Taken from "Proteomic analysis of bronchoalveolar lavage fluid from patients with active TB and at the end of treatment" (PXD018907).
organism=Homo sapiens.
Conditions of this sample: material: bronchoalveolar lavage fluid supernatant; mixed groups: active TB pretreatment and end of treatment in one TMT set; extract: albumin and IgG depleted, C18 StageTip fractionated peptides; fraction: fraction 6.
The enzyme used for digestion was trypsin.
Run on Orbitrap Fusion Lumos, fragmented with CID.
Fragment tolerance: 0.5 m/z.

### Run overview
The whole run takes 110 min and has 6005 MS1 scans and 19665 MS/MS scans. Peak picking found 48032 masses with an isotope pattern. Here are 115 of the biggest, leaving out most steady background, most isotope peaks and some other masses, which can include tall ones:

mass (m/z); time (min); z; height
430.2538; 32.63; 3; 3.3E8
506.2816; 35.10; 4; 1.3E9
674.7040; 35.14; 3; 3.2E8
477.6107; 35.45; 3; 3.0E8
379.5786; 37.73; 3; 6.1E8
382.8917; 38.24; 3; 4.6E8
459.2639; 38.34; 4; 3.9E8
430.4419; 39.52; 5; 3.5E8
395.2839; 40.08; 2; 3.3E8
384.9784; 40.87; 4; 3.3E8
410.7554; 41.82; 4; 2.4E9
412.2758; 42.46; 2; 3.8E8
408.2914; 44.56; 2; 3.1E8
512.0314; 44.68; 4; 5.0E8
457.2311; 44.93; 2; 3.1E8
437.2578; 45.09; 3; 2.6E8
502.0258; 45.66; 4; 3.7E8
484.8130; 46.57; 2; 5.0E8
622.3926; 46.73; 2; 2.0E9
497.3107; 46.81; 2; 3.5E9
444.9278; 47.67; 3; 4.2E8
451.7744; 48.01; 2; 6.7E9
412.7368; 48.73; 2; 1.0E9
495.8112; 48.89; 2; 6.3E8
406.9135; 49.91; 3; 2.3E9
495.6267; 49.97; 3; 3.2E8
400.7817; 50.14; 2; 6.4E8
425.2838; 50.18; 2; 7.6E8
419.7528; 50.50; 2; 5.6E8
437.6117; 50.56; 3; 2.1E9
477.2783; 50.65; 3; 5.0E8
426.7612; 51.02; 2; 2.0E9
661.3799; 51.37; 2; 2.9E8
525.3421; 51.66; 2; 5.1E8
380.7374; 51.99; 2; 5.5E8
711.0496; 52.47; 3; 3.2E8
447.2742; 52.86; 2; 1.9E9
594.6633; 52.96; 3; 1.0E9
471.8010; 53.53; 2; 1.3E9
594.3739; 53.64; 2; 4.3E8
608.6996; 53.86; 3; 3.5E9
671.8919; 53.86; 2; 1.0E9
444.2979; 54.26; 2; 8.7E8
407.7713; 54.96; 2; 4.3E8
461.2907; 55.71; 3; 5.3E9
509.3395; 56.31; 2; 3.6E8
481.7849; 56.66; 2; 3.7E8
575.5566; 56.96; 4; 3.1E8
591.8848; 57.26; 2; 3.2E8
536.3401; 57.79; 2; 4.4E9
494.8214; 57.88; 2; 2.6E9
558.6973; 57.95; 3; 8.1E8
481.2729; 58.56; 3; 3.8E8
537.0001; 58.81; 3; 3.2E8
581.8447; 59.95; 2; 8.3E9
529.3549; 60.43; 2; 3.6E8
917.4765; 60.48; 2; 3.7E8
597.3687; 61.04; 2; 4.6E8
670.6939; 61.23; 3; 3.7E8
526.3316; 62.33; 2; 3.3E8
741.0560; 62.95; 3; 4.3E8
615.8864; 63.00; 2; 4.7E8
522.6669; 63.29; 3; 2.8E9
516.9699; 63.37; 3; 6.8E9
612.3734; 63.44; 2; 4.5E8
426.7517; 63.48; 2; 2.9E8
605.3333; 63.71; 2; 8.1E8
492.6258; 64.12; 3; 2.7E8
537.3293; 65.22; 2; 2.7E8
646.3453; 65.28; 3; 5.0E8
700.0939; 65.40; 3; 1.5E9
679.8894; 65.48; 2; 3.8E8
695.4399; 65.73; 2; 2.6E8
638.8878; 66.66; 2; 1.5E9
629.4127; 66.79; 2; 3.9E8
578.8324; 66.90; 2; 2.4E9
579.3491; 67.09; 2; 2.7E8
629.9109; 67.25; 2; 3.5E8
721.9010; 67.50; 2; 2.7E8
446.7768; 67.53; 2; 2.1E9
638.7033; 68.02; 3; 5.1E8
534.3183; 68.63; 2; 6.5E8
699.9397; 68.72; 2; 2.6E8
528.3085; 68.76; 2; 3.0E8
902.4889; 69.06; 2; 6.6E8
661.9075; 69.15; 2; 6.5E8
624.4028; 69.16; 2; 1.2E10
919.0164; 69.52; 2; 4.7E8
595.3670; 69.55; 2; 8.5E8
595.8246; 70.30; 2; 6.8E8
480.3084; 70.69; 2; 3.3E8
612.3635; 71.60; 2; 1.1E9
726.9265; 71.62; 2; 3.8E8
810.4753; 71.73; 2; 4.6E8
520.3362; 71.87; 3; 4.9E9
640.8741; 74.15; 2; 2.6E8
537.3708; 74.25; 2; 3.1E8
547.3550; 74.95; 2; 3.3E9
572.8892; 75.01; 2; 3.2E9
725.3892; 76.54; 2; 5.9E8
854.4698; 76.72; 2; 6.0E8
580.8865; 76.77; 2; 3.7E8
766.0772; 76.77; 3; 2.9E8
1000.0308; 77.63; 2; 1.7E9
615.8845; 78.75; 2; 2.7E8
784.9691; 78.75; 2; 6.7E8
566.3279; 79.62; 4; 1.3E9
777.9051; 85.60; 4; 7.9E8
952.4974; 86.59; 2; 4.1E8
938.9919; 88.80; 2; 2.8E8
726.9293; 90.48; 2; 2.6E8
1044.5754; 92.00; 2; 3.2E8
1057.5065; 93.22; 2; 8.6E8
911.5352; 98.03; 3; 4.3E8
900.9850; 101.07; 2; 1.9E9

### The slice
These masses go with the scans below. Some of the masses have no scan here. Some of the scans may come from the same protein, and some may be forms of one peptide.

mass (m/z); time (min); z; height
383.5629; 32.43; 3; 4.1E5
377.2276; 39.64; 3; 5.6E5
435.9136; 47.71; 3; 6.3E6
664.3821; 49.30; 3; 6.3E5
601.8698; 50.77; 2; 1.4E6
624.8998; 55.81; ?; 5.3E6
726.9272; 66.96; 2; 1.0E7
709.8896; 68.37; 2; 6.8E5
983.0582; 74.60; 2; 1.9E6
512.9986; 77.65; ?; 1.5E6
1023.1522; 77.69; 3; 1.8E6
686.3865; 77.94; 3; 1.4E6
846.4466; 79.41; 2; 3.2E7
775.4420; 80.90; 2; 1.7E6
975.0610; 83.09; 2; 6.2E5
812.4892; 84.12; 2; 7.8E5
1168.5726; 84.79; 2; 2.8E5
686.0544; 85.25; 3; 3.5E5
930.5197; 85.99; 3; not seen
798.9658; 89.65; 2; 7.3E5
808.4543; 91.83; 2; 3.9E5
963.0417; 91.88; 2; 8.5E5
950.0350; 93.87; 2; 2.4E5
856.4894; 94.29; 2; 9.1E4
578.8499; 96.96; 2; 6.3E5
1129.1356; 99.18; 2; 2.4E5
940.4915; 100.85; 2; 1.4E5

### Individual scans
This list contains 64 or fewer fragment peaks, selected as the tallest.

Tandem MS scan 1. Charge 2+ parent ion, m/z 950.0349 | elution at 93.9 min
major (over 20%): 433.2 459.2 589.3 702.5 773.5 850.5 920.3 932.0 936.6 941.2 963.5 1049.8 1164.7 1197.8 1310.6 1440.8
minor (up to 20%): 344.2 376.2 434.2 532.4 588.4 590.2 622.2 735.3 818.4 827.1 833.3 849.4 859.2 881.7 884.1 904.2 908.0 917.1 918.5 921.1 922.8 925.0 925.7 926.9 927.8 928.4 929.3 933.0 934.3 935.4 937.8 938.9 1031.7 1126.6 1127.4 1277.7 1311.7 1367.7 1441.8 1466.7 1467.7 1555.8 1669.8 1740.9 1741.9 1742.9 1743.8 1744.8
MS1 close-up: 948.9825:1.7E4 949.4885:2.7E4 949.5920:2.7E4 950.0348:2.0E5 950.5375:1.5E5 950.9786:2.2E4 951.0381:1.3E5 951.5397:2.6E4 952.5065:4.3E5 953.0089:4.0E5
Peak labels: 376.2 (y_1) | 433.2 (y_2) | 532.4 (y_3) | 589.3 (y_4) | 702.5 (y_5) | 773.5 (y_6) | 936.6 (y_7) | 1049.8 (y_8) | 1164.7 (y_9) | 1277.7 (y_10) | 1440.8 (y_11) | 1555.8 (y_12) | 344.2 (b_1) | 459.2 (b_2) | 622.2 (b_3) | 735.3 (b_4) | 850.5 (b_5) | 963.5 (b_6) | 1126.6 (b_7) | 1197.8 (b_8) | 1310.6 (b_9) | 1367.7 (b_10) | 1466.7 (b_11) | 918.5 (y_7-H2O) | 1031.7 (y_8-H2O) | 833.3 (b_5-NH3) | 935.4 (a_6) | 941.2 (precursor-H2O(2+)) | 434.2 (y_2+i) | 590.2 (y_4+i) | 1127.4 (b_7+i) | 1311.7 (b_9+i) | 1441.8 (y_11+i) | 1467.7 (b_11+i)
Leading candidate: (tmt)-NDYLDIYAIGVGK(tmt)
Confidence: 99%

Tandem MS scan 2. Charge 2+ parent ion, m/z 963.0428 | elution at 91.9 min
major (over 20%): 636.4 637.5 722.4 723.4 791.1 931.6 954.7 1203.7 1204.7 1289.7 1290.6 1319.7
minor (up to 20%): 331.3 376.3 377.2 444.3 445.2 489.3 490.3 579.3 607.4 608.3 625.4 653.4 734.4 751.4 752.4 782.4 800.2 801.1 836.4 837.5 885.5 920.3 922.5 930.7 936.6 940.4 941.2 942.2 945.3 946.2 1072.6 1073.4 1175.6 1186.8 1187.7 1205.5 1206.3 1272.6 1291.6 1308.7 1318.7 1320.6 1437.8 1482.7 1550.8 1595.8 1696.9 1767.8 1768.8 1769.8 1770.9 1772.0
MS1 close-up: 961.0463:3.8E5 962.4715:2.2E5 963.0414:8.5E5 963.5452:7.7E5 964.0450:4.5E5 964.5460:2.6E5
Peak labels: 376.3 (y_1) | 489.3 (y_2) | 636.4 (y_3) | 751.4 (y_4) | 1203.7 (y_8) | 1318.7 (y_9) | 331.3 (b_1) | 444.3 (b_2) | 607.4 (b_3) | 722.4 (b_4) | 836.4 (b_5) | 1289.7 (b_9) | 734.4 (y_4-NH3) | 1072.6 (y_7-NH3) | 1186.8 (y_8-NH3) | 1272.6 (b_9-NH3) | 579.3 (a_3) | 445.2 (b_2+i) | 608.3 (b_3+i) | 637.5 (y_3+i) | 723.4 (b_4+i) | 752.4 (y_4+i) | 837.5 (b_5+i) | 1073.4 (y_7-NH3+i)
Leading candidate: (tmt)-TLYN(deam)NQPIDFLK(tmt)
Confidence: 98%

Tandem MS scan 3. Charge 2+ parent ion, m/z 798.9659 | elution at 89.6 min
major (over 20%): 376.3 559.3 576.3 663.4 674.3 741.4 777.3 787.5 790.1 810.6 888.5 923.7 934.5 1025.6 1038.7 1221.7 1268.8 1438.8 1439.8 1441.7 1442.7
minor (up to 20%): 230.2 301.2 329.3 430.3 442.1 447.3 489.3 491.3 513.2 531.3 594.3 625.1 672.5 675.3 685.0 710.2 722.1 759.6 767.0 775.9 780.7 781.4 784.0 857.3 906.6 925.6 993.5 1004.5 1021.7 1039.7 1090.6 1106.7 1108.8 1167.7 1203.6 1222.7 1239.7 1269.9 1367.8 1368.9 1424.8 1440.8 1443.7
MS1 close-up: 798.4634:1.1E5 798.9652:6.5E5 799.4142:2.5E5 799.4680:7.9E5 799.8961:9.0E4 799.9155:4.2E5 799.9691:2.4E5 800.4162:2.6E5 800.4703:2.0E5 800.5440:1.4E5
Peak labels: 376.3 (y_1) | 489.3 (y_2) | 576.3 (y_3) | 663.4 (y_4) | 810.6 (y_5) | 923.7 (y_6) | 1038.7 (y_7) | 1167.7 (y_8) | 1268.8 (y_9) | 329.3 (b_1) | 430.3 (b_2) | 559.3 (b_3) | 674.3 (b_4) | 787.5 (b_5) | 934.5 (b_6) | 1221.7 (b_9) | 1090.6 (b_8-H2O) | 1203.6 (b_9-H2O) | 301.2 (a_1) | 531.3 (a_3) | 1021.7 (b_7 or y_7-NH3) | 790.1 (precursor-H2O(2+)) | 675.3 (b_4+i) | 1039.7 (y_7+i) | 1222.7 (b_9+i) | 1269.9 (y_9+i)
Leading candidate: (tmt)-VTEDLFSSLK(tmt)
Confidence: 99%

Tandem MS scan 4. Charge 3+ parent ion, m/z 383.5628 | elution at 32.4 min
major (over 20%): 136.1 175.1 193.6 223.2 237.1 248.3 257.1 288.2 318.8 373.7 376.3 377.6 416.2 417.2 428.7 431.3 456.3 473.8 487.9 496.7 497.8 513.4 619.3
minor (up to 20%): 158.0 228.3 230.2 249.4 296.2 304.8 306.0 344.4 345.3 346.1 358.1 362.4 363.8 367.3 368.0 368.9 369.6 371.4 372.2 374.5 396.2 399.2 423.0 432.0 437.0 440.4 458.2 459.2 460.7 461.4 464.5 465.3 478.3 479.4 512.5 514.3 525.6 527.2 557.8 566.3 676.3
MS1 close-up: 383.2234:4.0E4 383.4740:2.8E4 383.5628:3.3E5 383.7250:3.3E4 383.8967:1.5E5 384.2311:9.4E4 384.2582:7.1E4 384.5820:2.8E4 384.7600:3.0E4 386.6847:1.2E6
Peak labels: 175.1 (y_1) | 288.2 (y_2) | 416.2 (y_3) | 513.4 (y_4) | 257.1 (y_4(2+)) | 676.3 (y_5) | 193.6 (b_1(2+)) | 237.1 (b_2(2+)) | 318.8 (b_3(2+)) | 367.3 (b_4(2+)) | 431.3 (b_5(2+)) | 487.9 (b_6(2+)) | 158.0 (y_1-NH3) | 399.2 (y_3-NH3) | 377.6 (precursor-H2O(3+)) | 136.1 (immonium Y) | 514.3 (y_4+i)
Leading candidate: (tmt)-RSYPQLR
Confidence: 99%

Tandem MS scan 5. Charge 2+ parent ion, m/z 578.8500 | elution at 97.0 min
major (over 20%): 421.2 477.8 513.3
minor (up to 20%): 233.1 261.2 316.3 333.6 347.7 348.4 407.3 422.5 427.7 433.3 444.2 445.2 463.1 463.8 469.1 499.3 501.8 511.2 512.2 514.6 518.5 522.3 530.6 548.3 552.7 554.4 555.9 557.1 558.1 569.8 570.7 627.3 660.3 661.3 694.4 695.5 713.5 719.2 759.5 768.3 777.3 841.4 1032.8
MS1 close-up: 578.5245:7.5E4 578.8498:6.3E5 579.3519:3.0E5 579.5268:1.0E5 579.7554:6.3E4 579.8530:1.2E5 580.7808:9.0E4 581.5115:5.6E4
Peak labels: 713.5 (y_6) | 444.2 (b_2) | 557.1 (b_3) | 694.4 (b_4) | 347.7 (b_4(2+)) | 841.4 (b_5) | 421.2 (b_5(2+)) | 477.8 (b_6(2+)) | 513.3 (b_7(2+)) | 569.8 (precursor-H2O(2+)) | 445.2 (b_2+i) | 558.1 (b_3+i) | 695.5 (b_4+i)
Leading candidate: (tmt)-VDLHFIAL
Confidence: 99%

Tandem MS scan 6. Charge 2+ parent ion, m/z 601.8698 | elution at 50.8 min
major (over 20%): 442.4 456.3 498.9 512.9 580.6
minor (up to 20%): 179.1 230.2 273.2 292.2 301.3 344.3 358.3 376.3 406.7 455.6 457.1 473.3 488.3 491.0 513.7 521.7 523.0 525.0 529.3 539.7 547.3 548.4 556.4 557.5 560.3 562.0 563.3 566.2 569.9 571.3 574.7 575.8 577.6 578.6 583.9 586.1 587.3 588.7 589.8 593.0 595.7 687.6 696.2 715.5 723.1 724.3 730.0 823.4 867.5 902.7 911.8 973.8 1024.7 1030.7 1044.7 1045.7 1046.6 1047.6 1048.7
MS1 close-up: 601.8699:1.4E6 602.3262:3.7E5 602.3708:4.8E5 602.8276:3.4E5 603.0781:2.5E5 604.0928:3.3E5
Peak labels: 179.1 (y_1) | 292.2 (y_2) | 488.3 (y_4) | 902.7 (y_6) | 301.3 (b_1) | 358.3 (b_2) | 715.5 (b_3) | 911.8 (b_5) | 456.3 (b_5(2+)) | 1024.7 (b_6) | 512.9 (b_6(2+)) | 687.6 (a_3) | 593.0 (precursor-H2O(2+))
Leading candidate: (tmt)-AGK(tmt)PVIC(cam)
Confidence: 98%

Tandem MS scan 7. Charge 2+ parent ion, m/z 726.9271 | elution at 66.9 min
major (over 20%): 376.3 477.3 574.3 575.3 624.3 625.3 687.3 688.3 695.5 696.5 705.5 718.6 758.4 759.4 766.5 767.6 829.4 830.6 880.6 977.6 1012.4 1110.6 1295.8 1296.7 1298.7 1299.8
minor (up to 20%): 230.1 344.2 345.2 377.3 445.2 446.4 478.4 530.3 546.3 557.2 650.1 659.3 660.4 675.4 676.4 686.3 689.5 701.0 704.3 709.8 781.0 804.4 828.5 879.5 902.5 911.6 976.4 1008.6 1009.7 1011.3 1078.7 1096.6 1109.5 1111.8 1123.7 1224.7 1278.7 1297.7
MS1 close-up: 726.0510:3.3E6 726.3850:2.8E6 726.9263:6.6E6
Peak labels: 376.3 (y_1) | 477.3 (y_2) | 624.3 (y_3) | 695.5 (y_4) | 766.5 (y_5) | 879.5 (y_6) | 1008.6 (y_7) | 1109.5 (y_8) | 344.2 (b_1) | 445.2 (b_2) | 574.3 (b_3) | 687.3 (b_4) | 758.4 (b_5) | 829.4 (b_6) | 976.4 (b_7) | 557.2 (b_3-NH3) | 546.3 (a_3) | 659.3 (a_4) | 377.3 (y_1+i) | 575.3 (b_3+i)
Leading candidate: (tmt)-NTELAAFTK(tmt)
Confidence: 99%

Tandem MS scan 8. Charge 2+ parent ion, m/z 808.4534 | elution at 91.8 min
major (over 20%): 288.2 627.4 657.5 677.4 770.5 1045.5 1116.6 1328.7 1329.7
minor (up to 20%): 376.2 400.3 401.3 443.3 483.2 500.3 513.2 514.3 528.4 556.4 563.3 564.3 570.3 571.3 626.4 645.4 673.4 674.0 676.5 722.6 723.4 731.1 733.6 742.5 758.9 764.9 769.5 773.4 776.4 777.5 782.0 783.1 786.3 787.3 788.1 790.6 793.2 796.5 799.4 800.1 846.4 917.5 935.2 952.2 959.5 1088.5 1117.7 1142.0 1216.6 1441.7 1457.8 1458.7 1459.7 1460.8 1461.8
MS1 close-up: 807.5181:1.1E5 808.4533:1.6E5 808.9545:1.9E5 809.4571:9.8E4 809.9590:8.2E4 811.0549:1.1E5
Peak labels: 288.2 (y_2) | 571.3 (y_5) | 846.4 (y_7) | 959.5 (y_8) | 1088.5 (y_9) | 1216.6 (y_10) | 1329.7 (y_11) | 400.3 (b_2) | 528.4 (b_3) | 657.5 (b_4) | 770.5 (b_5) | 917.5 (b_6) | 1045.5 (b_7) | 1116.6 (b_8) | 1328.7 (b_10) | 1441.7 (b_11) | 483.2 (y_4-NH3) | 742.5 (a_5) | 799.4 (precursor-H2O(2+)) | 1117.7 (b_8+i)
Leading candidate: (tmt)-GLQELFQAPDLR
Confidence: 99%

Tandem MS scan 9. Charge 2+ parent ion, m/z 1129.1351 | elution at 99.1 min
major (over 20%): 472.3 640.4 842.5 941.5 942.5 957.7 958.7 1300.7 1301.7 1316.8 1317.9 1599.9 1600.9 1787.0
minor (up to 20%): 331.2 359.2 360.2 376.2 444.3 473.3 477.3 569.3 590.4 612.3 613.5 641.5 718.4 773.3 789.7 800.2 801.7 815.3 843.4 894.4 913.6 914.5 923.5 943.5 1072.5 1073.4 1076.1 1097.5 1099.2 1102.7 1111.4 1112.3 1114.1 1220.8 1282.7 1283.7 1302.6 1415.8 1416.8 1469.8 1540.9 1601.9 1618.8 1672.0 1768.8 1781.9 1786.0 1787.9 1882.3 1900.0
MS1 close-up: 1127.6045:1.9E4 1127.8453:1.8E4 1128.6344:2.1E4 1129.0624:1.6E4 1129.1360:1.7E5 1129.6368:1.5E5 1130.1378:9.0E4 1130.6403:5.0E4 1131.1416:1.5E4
Peak labels: 376.2 (y_1) | 477.3 (y_2) | 590.4 (y_3) | 718.4 (y_4) | 789.7 (y_5) | 957.7 (y_7) | 1072.5 (y_8) | 1316.8 (y_10) | 1415.8 (y_11) | 1786.0 (y_14) | 359.2 (b_1) | 472.3 (b_2) | 569.3 (b_3) | 640.4 (b_4) | 842.5 (b_5) | 941.5 (b_6) | 1300.7 (b_9) | 1599.9 (y_12-H2O) | 1600.9 (y_12-NH3) | 1672.0 (y_13-NH3) | 923.5 (b_6-H2O) | 1282.7 (b_9-H2O) | 1283.7 (b_9-NH3) | 331.2 (a_1) | 444.3 (a_2) | 612.3 (a_4) | 913.6 (a_6) | 360.2 (b_1+i) | 473.3 (b_2+i) | 641.5 (b_4+i) | 843.4 (b_5+i) | 958.7 (y_7+i) | 1601.9 (y_12-NH3+i)
Leading candidate: (tmt)-EIPAW(ox)VPFDPAAQITK(tmt)
Confidence: 70%

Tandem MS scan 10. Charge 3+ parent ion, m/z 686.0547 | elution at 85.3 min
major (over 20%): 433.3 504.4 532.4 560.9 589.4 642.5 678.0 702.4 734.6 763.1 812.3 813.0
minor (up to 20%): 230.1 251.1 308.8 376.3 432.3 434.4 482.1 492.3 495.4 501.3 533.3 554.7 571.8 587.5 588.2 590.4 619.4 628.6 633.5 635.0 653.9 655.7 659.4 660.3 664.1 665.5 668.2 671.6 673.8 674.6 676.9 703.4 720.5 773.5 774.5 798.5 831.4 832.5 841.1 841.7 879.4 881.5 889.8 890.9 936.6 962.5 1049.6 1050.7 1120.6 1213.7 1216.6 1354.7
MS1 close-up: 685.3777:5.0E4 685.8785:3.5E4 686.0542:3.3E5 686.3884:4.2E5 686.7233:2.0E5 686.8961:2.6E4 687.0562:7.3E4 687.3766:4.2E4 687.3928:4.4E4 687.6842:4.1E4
Compared with scan 1, the neutral mass is about 157.09 Da heavier. Shared peaks include scan 1's y_1, y_2, y_3, y_4, y_5, y_6, y_7 and y_8. Moved by the same mass: that scan's b_1 to 501.3 (b_2 here), b_6 to 1120.6 (b_7 here), b_8 to 1354.7 (b_9 here).
Peak labels: 376.3 (y_1) | 433.3 (y_2) | 532.4 (y_3) | 589.4 (y_4) | 702.4 (y_5) | 773.5 (y_6) | 936.6 (y_7) | 1049.6 (y_8) | 501.3 (b_2) | 251.1 (b_2(2+)) | 308.8 (b_3(2+)) | 504.4 (b_6(2+)) | 1120.6 (b_7) | 560.9 (b_7(2+)) | 642.5 (b_8(2+)) | 1354.7 (b_9) | 678.0 (b_9(2+)) | 734.6 (b_10(2+)) | 763.1 (b_11(2+)) | 812.3 (b_12(2+)) | 841.1 (b_13(2+)) | 588.2 (a_3) | 434.4 (y_2+i) | 533.3 (y_3+i) | 590.4 (y_4+i) | 703.4 (y_5+i) | 774.5 (y_6+i) | 1050.7 (y_8+i)
Leading candidate: (tmt)-RN(deam)DYLDIYAIGVGK(tmt)
Confidence: 98%

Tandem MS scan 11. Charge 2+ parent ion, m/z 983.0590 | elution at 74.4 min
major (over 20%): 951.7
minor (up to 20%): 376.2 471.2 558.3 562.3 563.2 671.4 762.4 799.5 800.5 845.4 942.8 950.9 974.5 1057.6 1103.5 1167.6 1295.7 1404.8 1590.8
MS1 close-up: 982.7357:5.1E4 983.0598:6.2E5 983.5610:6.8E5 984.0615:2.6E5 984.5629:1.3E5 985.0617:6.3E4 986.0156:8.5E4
Peak labels: 376.2 (y_1) | 562.3 (y_3) | 762.4 (y_5) | 471.2 (b_3) | 558.3 (b_4) | 671.4 (b_5) | 799.5 (b_6) | 1590.8 (y_13-NH3) | 563.2 (y_3+i)
Leading candidate: (tmt)-GALSLQGSIM(ox)TVGEK(tmt)
Confidence: 90%

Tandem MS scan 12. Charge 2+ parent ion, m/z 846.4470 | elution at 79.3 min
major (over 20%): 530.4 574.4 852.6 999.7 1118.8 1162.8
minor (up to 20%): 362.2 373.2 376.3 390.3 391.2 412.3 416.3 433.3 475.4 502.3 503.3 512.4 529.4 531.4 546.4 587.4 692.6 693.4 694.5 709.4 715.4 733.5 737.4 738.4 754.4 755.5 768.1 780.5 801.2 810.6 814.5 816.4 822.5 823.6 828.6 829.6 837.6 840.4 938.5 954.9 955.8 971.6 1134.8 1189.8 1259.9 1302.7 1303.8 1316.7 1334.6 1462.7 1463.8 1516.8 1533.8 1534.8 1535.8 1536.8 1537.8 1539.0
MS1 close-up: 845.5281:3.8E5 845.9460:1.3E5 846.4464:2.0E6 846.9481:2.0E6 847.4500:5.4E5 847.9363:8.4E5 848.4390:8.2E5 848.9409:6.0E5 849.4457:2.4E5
Peak labels: 376.3 (y_1) | 433.3 (y_2) | 530.4 (y_3) | 693.4 (y_4) | 840.4 (y_5) | 955.8 (y_6) | 1118.8 (y_7) | 1189.8 (y_8) | 1302.7 (y_9) | 390.3 (b_1) | 503.3 (b_2) | 574.4 (b_3) | 737.4 (b_4) | 852.6 (b_5) | 999.7 (b_6) | 1162.8 (b_7) | 822.5 (y_5-H2O) | 362.2 (a_1) | 475.4 (a_2) | 546.4 (a_3) | 709.4 (a_4) | 971.6 (a_6) | 837.6 (precursor-H2O(2+)) | 391.2 (b_1+i) | 531.4 (y_3+i) | 694.5 (y_4+i) | 738.4 (b_4+i) | 1303.8 (y_9+i)
Leading candidate: (tmt)-C(cam)LAYDFYPGK(tmt)
Confidence: 99%

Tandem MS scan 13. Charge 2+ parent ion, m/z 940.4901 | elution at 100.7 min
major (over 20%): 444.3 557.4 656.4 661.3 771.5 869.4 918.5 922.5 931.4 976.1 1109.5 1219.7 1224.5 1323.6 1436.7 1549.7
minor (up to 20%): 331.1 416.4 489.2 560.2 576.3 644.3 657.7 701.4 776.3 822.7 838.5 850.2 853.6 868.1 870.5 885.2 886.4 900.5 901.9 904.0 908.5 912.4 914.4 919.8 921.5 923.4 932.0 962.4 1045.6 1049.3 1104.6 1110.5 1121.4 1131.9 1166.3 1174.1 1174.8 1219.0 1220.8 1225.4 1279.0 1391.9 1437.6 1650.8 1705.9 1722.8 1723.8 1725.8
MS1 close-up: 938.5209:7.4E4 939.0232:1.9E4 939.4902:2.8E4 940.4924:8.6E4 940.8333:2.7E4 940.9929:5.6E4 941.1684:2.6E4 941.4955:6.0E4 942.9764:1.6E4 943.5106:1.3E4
Peak labels: 489.2 (y_4) | 560.2 (y_5) | 661.3 (y_6) | 776.3 (y_7) | 962.4 (y_8) | 1109.5 (y_9) | 1224.5 (y_10) | 1323.6 (y_11) | 1436.7 (y_12) | 1549.7 (y_13) | 331.1 (b_1) | 444.3 (b_2) | 557.4 (b_3) | 656.4 (b_4) | 771.5 (b_5) | 918.5 (b_6) | 1104.6 (b_7) | 1219.7 (b_8) | 1705.9 (b_13) | 644.3 (y_6-NH3) | 900.5 (b_6-H2O) | 416.4 (a_2) | 931.4 (precursor-H2O(2+)) | 1110.5 (y_9+i) | 1220.8 (b_8+i) | 1225.4 (y_10+i) | 1437.6 (y_12+i)
Leading candidate: (tmt)-TILVDFWDTAGQER
Confidence: 99%

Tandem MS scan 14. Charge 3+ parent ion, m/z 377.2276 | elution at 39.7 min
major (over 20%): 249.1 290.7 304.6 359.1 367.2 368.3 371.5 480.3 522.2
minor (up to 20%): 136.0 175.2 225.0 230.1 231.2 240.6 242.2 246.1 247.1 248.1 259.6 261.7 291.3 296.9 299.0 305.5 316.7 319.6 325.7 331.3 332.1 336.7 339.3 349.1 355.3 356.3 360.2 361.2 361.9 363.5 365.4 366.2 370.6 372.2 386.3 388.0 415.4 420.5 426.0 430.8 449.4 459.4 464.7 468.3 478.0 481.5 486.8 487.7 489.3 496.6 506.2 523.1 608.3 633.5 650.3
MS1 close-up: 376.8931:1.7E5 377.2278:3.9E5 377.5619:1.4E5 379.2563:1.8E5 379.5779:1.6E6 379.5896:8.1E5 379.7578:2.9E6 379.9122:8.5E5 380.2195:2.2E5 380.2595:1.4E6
Peak labels: 175.2 (y_1) | 246.1 (y_2) | 359.1 (y_3) | 522.2 (y_4) | 261.7 (y_4(2+)) | 650.3 (y_5) | 325.7 (y_5(2+)) | 367.2 (b_1) | 480.3 (b_2) | 240.6 (b_2(2+)) | 608.3 (b_3) | 304.6 (b_3(2+)) | 386.3 (b_4(2+)) | 371.5 (precursor-H2O(3+)) | 136.0 (immonium Y) | 360.2 (y_3+i) | 481.5 (b_2+i) | 523.1 (y_4+i)
Leading candidate: (tmt)-HLQYLAR
Confidence: 98%

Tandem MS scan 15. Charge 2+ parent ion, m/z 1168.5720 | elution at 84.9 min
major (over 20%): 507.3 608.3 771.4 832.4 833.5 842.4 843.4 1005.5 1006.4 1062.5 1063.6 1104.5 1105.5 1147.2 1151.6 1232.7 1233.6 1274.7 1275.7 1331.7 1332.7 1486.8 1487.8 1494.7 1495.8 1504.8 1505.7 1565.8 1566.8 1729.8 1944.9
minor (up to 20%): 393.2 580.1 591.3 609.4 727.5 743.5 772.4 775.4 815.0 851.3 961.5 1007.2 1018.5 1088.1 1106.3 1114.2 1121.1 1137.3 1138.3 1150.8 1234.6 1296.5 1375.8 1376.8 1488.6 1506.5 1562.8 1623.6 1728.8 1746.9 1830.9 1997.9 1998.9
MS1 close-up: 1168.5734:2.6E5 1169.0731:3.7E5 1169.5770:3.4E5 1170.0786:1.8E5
Peak labels: 775.4 (y_7) | 832.4 (y_8) | 961.5 (y_9) | 1062.5 (y_10) | 1232.7 (y_12) | 1331.7 (y_13) | 1494.7 (y_14) | 1565.8 (y_15) | 1728.8 (y_16) | 393.2 (b_1) | 507.3 (b_2) | 608.3 (b_3) | 771.4 (b_4) | 842.4 (b_5) | 1005.5 (b_6) | 1104.5 (b_7) | 1274.7 (b_9) | 1375.8 (b_10) | 1504.8 (b_11) | 1486.8 (b_11-H2O) | 1487.8 (b_11-NH3) | 1997.9 (b_17-NH3) | 591.3 (y_5 or b_3-NH3) | 609.4 (b_3+i) | 772.4 (b_4+i) | 833.5 (y_8+i) | 1006.4 (b_6+i) | 1105.5 (b_7+i) | 1275.7 (b_9+i) | 1488.6 (b_11-NH3+i) | 1729.8 (y_16+i) | 1998.9 (b_17-NH3+i)
Leading candidate: (tmt)-YNTYAYVGLTEGPSPGDFR
Confidence: 99%

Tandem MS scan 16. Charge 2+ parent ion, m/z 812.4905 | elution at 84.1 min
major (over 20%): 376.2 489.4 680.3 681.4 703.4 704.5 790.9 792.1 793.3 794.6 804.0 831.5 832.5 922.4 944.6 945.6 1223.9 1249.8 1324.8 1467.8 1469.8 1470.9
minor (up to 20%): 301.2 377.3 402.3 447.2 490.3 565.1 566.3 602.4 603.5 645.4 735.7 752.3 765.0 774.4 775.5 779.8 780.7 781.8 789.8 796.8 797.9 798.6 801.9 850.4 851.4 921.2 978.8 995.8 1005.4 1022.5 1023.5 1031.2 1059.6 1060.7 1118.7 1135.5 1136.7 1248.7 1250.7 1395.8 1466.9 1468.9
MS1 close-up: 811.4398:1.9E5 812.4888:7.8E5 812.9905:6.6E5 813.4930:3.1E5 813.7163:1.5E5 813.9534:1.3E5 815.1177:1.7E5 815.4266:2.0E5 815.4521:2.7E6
Peak labels: 376.2 (y_1) | 489.4 (y_2) | 602.4 (y_3) | 703.4 (y_4) | 774.4 (y_5) | 831.5 (y_6) | 944.6 (y_7) | 1059.6 (y_8) | 301.2 (b_1) | 402.3 (b_2) | 680.3 (b_4) | 793.3 (b_5) | 850.4 (b_6) | 1022.5 (b_8) | 1135.5 (b_9) | 1248.7 (b_10) | 377.3 (y_1+i) | 490.3 (y_2+i) | 603.5 (y_3+i)
Leading candidate: (tmt)-ATYDLGATLLK(tmt)
Confidence: 99%

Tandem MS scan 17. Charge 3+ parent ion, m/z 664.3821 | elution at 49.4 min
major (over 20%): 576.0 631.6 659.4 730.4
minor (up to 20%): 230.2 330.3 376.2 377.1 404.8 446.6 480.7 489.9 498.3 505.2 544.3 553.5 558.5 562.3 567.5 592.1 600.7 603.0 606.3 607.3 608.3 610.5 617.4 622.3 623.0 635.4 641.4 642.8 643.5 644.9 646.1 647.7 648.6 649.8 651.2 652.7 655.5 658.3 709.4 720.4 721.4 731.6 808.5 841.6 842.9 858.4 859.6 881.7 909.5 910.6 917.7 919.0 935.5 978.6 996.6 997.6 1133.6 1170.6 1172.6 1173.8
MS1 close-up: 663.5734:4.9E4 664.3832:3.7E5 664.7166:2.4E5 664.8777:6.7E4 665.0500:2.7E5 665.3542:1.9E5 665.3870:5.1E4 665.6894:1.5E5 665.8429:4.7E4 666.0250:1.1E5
Peak labels: 376.2 (y_1) | 505.2 (y_2) | 562.3 (y_3) | 659.4 (y_4) | 730.4 (y_5) | 858.4 (y_6) | 498.3 (y_7(2+)) | 610.5 (b_4) | 709.4 (b_5) | 808.5 (b_6) | 909.5 (b_7) | 996.6 (b_8) | 1133.6 (b_9) | 567.5 (b_9(2+)) | 631.6 (b_10(2+)) | 544.3 (y_3-H2O) | 641.4 (y_4-H2O) | 558.5 (b_9-H2O(2+)) | 377.1 (y_1+i) | 731.6 (y_5+i) | 859.6 (y_6+i) | 910.6 (b_7+i) | 997.6 (b_8+i)
Leading candidate: (tmt)-PPSVVVTSHQAPGEK(tmt)
Confidence: 99%

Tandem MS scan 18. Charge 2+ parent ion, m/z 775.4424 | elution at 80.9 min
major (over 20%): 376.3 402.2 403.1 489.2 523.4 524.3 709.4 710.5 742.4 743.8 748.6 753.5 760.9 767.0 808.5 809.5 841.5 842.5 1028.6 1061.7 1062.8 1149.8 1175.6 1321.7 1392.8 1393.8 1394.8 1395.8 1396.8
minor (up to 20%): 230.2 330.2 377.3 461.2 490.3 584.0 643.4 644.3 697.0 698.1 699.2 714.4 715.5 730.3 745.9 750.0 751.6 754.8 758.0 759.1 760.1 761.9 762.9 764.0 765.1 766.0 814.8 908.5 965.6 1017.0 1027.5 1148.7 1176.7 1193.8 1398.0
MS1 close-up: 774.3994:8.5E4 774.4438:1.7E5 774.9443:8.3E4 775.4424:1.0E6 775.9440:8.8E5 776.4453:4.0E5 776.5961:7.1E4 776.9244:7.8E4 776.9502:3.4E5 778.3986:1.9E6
Peak labels: 376.3 (y_1) | 523.4 (y_2) | 709.4 (y_3) | 808.5 (y_4) | 1061.7 (y_7) | 1148.7 (y_8) | 402.2 (b_2) | 489.2 (b_3) | 643.4 (b_5) | 742.4 (b_6) | 841.5 (b_7) | 1027.5 (b_8) | 461.2 (a_3) | 714.4 (a_6) | 377.3 (y_1+i) | 403.1 (b_2+i) | 490.3 (b_3+i)
Leading candidate: (tmt)-GDSPGVVWFK(tmt)
Confidence: 99%

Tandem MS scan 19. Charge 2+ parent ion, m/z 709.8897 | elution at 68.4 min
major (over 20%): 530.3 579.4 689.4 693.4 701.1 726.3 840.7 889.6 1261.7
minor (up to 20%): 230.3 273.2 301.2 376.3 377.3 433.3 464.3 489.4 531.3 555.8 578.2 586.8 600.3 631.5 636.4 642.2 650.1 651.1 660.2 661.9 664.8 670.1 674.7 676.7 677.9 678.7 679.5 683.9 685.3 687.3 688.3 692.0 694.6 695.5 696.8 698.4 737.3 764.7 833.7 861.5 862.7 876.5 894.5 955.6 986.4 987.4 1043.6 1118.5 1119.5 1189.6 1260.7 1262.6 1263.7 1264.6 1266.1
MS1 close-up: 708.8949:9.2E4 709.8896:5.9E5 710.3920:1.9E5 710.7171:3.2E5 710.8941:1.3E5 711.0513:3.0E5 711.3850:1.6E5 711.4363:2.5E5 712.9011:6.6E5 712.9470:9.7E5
Against scan 12, the neutral mass is about 273.11 Da lighter. Recurring here: that scan's y_1, y_2, y_3, y_4, y_5, y_6 and y_7. Shifted by that mass: scan 12's b_3 to 301.2 (b_1 here), b_4 to 464.3 (b_2 here), b_5 to 579.4 (b_3 here), b_6 to 726.3 (b_4 here), b_7 to 889.6 (b_5 here).
Peak labels: 376.3 (y_1) | 433.3 (y_2) | 530.3 (y_3) | 693.4 (y_4) | 840.7 (y_5) | 955.6 (y_6) | 1118.5 (y_7) | 301.2 (b_1) | 464.3 (b_2) | 579.4 (b_3) | 726.3 (b_4) | 889.6 (b_5) | 986.4 (b_6) | 1043.6 (b_7) | 273.2 (a_1) | 698.4 (a_4) | 861.5 (a_5) | 701.1 (precursor-H2O(2+)) | 377.3 (y_1+i) | 531.3 (y_3+i) | 694.6 (y_4+i) | 987.4 (b_6+i) | 1119.5 (y_7+i)
Leading candidate: (tmt)-AYDFYPGK(tmt)
Confidence: 99%

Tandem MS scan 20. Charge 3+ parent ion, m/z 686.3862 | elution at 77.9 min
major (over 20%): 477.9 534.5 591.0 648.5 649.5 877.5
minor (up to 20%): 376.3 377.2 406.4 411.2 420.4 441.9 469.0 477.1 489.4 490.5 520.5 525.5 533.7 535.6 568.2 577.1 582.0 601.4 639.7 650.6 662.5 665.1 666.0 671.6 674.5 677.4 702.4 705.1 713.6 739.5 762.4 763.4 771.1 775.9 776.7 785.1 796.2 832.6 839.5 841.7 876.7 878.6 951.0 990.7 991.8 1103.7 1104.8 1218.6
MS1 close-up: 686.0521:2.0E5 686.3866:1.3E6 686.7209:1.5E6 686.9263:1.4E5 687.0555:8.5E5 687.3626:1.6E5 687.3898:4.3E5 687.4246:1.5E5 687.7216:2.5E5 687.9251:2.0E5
Peak labels: 376.3 (y_1) | 489.4 (y_2) | 762.4 (y_4) | 877.5 (y_5) | 990.7 (y_6) | 1103.7 (y_7) | 601.4 (b_4) | 702.4 (b_5) | 420.4 (b_6(2+)) | 477.9 (b_7(2+)) | 534.5 (b_8(2+)) | 591.0 (b_9(2+)) | 648.5 (b_10(2+)) | 705.1 (b_11(2+)) | 785.1 (b_12(2+)) | 841.7 (b_13(2+)) | 674.5 (a_5) | 377.2 (y_1+i) | 490.5 (y_2+i) | 763.4 (y_4+i) | 878.6 (y_5+i) | 991.8 (y_6+i) | 1104.8 (y_7+i)
Leading candidate: (tmt)-NVGTTHDLLDIC(cam)LK(tmt)
Confidence: 99%

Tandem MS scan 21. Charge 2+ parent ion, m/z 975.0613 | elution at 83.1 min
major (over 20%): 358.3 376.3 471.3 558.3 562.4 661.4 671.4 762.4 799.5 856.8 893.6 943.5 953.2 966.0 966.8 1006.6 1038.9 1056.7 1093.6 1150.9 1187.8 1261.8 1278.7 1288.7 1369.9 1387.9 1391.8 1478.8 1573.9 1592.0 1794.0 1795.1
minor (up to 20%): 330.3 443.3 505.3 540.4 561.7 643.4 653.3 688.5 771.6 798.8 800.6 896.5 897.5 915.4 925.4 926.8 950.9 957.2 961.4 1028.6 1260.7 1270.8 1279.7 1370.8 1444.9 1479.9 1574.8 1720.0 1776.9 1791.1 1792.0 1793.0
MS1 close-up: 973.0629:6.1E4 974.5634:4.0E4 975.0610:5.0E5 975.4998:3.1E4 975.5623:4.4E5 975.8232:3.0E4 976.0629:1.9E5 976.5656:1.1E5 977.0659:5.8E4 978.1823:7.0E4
Against scan 11, this peptide measures about 16.00 Da lighter. Shared peaks include that scan's b_3, b_4, b_5, b_6, y_1, y_3 and y_5.
Peak labels: 376.3 (y_1) | 505.3 (y_2) | 562.4 (y_3) | 661.4 (y_4) | 762.4 (y_5) | 893.6 (y_6) | 1006.6 (y_7) | 1093.6 (y_8) | 1278.7 (y_10) | 1391.8 (y_11) | 1478.8 (y_12) | 1592.0 (y_13) | 358.3 (b_2) | 471.3 (b_3) | 558.3 (b_4) | 671.4 (b_5) | 799.5 (b_6) | 943.5 (b_8) | 1056.7 (b_9) | 1288.7 (b_11) | 1387.9 (b_12) | 1444.9 (b_13) | 1573.9 (b_14) | 540.4 (b_4-H2O) | 653.3 (b_5-H2O) | 1270.8 (b_11-H2O) | 1369.9 (b_12-H2O) | 330.3 (a_2) | 443.3 (a_3) | 771.6 (a_6) | 1028.6 (a_9) | 643.4 (a_5 or y_4-H2O) | 1260.7 (y_10-H2O or a_11) | 966.0 (precursor-H2O(2+)) | 800.6 (b_6+i) | 1279.7 (y_10+i) | 1479.9 (y_12+i)
Leading candidate: (tmt)-GALSLQGSIMTVGEK(tmt)
Confidence: 99%

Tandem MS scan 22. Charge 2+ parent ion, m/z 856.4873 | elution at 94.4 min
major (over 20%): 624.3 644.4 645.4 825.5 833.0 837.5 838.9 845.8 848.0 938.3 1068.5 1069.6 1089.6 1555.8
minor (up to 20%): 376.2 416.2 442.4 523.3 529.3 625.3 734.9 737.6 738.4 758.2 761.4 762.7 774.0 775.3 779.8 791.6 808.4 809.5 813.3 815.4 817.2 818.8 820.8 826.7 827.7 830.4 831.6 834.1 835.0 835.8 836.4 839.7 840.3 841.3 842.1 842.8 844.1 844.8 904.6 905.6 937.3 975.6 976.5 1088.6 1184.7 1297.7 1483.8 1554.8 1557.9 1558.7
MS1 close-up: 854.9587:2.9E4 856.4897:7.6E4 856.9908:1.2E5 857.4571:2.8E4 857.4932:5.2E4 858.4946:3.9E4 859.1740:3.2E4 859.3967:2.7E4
Peak labels: 376.2 (y_1) | 523.3 (y_2) | 624.3 (y_3) | 737.6 (y_4) | 808.4 (y_5) | 1068.5 (y_7) | 416.2 (b_2) | 529.3 (b_3) | 644.4 (b_4) | 775.3 (b_5) | 904.6 (b_6) | 975.6 (b_7) | 1088.6 (b_8) | 645.4 (b_4+i)
Leading candidate: (tmt)-SVLDMEAITFK(tmt)
Confidence: 99%

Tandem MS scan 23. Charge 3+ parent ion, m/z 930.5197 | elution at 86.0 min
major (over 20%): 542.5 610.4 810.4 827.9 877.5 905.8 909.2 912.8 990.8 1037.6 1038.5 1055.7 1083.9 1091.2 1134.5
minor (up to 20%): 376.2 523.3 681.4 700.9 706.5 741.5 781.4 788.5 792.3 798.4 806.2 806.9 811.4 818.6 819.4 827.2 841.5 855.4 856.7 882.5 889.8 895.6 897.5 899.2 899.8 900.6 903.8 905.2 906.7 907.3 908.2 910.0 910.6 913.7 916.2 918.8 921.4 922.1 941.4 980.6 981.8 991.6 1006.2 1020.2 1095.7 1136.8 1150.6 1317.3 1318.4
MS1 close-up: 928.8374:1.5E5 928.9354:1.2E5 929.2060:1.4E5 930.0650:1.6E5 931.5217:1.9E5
Peak labels: 376.2 (y_1) | 523.3 (y_2) | 610.4 (y_3) | 681.4 (y_4) | 810.4 (y_5) | 980.6 (y_7) | 1037.6 (y_8) | 741.5 (b_12(2+)) | 827.9 (b_14(2+)) | 905.8 (b_16(2+)) | 990.8 (b_18(2+)) | 1134.5 (b_21(2+)) | 818.6 (b_14-H2O(2+)) | 542.5 (b_8(2+) or a_3) | 792.3 (b_13(2+) or y_5-H2O) | 811.4 (y_5+i)
Leading candidate: (tmt)-RLAPITSDPTEATAVGAVEASFK(tmt)
Confidence: 99%

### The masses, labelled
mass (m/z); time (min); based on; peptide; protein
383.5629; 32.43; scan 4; (tmt)-RSYPQLR; ANXA1
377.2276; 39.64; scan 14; (tmt)-HLQYLAR; NCKAP1L
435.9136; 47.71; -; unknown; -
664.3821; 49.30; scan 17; (tmt)-PPSVVVTSHQAPGEK(tmt); AZGP1
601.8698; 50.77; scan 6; (tmt)-AGK(tmt)PVIC(cam); PKM
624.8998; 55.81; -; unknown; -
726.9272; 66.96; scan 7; (tmt)-NTELAAFTK(tmt); S100A11
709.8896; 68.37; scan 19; (tmt)-AYDFYPGK(tmt); AZGP1
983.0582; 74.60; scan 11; (tmt)-GALSLQGSIM(ox)TVGEK(tmt); SFTPA1 (or a close relative)
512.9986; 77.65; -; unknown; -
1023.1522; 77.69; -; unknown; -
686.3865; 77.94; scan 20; (tmt)-NVGTTHDLLDIC(cam)LK(tmt); BLMH
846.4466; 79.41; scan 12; (tmt)-C(cam)LAYDFYPGK(tmt); AZGP1
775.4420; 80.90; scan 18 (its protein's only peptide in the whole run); (tmt)-GDSPGVVWFK(tmt); CASP1 (rests on one peptide)
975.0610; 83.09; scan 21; (tmt)-GALSLQGSIMTVGEK(tmt); SFTPA1 (or a close relative)
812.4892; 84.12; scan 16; (tmt)-ATYDLGATLLK(tmt); SERPINA7
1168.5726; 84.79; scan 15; (tmt)-YNTYAYVGLTEGPSPGDFR; SFTPA1 (or a close relative)
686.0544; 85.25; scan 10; (tmt)-RN(deam)DYLDIYAIGVGK(tmt); C2
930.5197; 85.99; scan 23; (tmt)-RLAPITSDPTEATAVGAVEASFK(tmt); PKM
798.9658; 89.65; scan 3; (tmt)-VTEDLFSSLK(tmt); NCKAP1L
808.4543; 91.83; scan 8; (tmt)-GLQELFQAPDLR; SERPINF2
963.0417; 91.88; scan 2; (tmt)-TLYN(deam)NQPIDFLK(tmt); BLMH
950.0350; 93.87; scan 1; (tmt)-NDYLDIYAIGVGK(tmt); C2
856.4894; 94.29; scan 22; (tmt)-SVLDMEAITFK(tmt); CAPN1
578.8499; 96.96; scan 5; (tmt)-VDLHFIAL; UCHL3
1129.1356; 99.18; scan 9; (tmt)-EIPAW(ox)VPFDPAAQITK(tmt) (uncertain); AZGP1, if the peptide is right
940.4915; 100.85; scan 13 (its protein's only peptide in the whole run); (tmt)-TILVDFWDTAGQER; RABL2A (or a close relative) (rests on one peptide)

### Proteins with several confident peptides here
- Scans 1 and 10: 2 peptides of Complement C2 (C2, P06681). These scans cover residues 402-415 of its 752 residues.
- Scans 2 and 20: 2 peptides of Bleomycin hydrolase (BLMH, Q13867). These scans cover residues 29-42 and 298-309 of its 455 residues.
- Scans 3 and 14: 2 peptides of Nck-associated protein 1-like (NCKAP1L, P55160). These scans cover residues 304-313 and 429-435 of its 1127 residues.
- Scans 6 and 23: 2 peptides of Pyruvate kinase PKM (PKM, P14618). These scans cover residues 320-326 and 400-422 of its 531 residues.
- Scans 11, 15 and 21: 2 peptides of Pulmonary surfactant-associated protein A1 (SFTPA1, Q8IWL2). These scans cover residues 123-137 and 181-199 of its 248 residues. Each could also come from a close relative.
- Scans 12, 17 and 19: 3 peptides of Zinc-alpha-2-glycoprotein (AZGP1, P25311). These scans cover residues 206-220 and 225-234 of its 298 residues. Scan 9 may belong here too.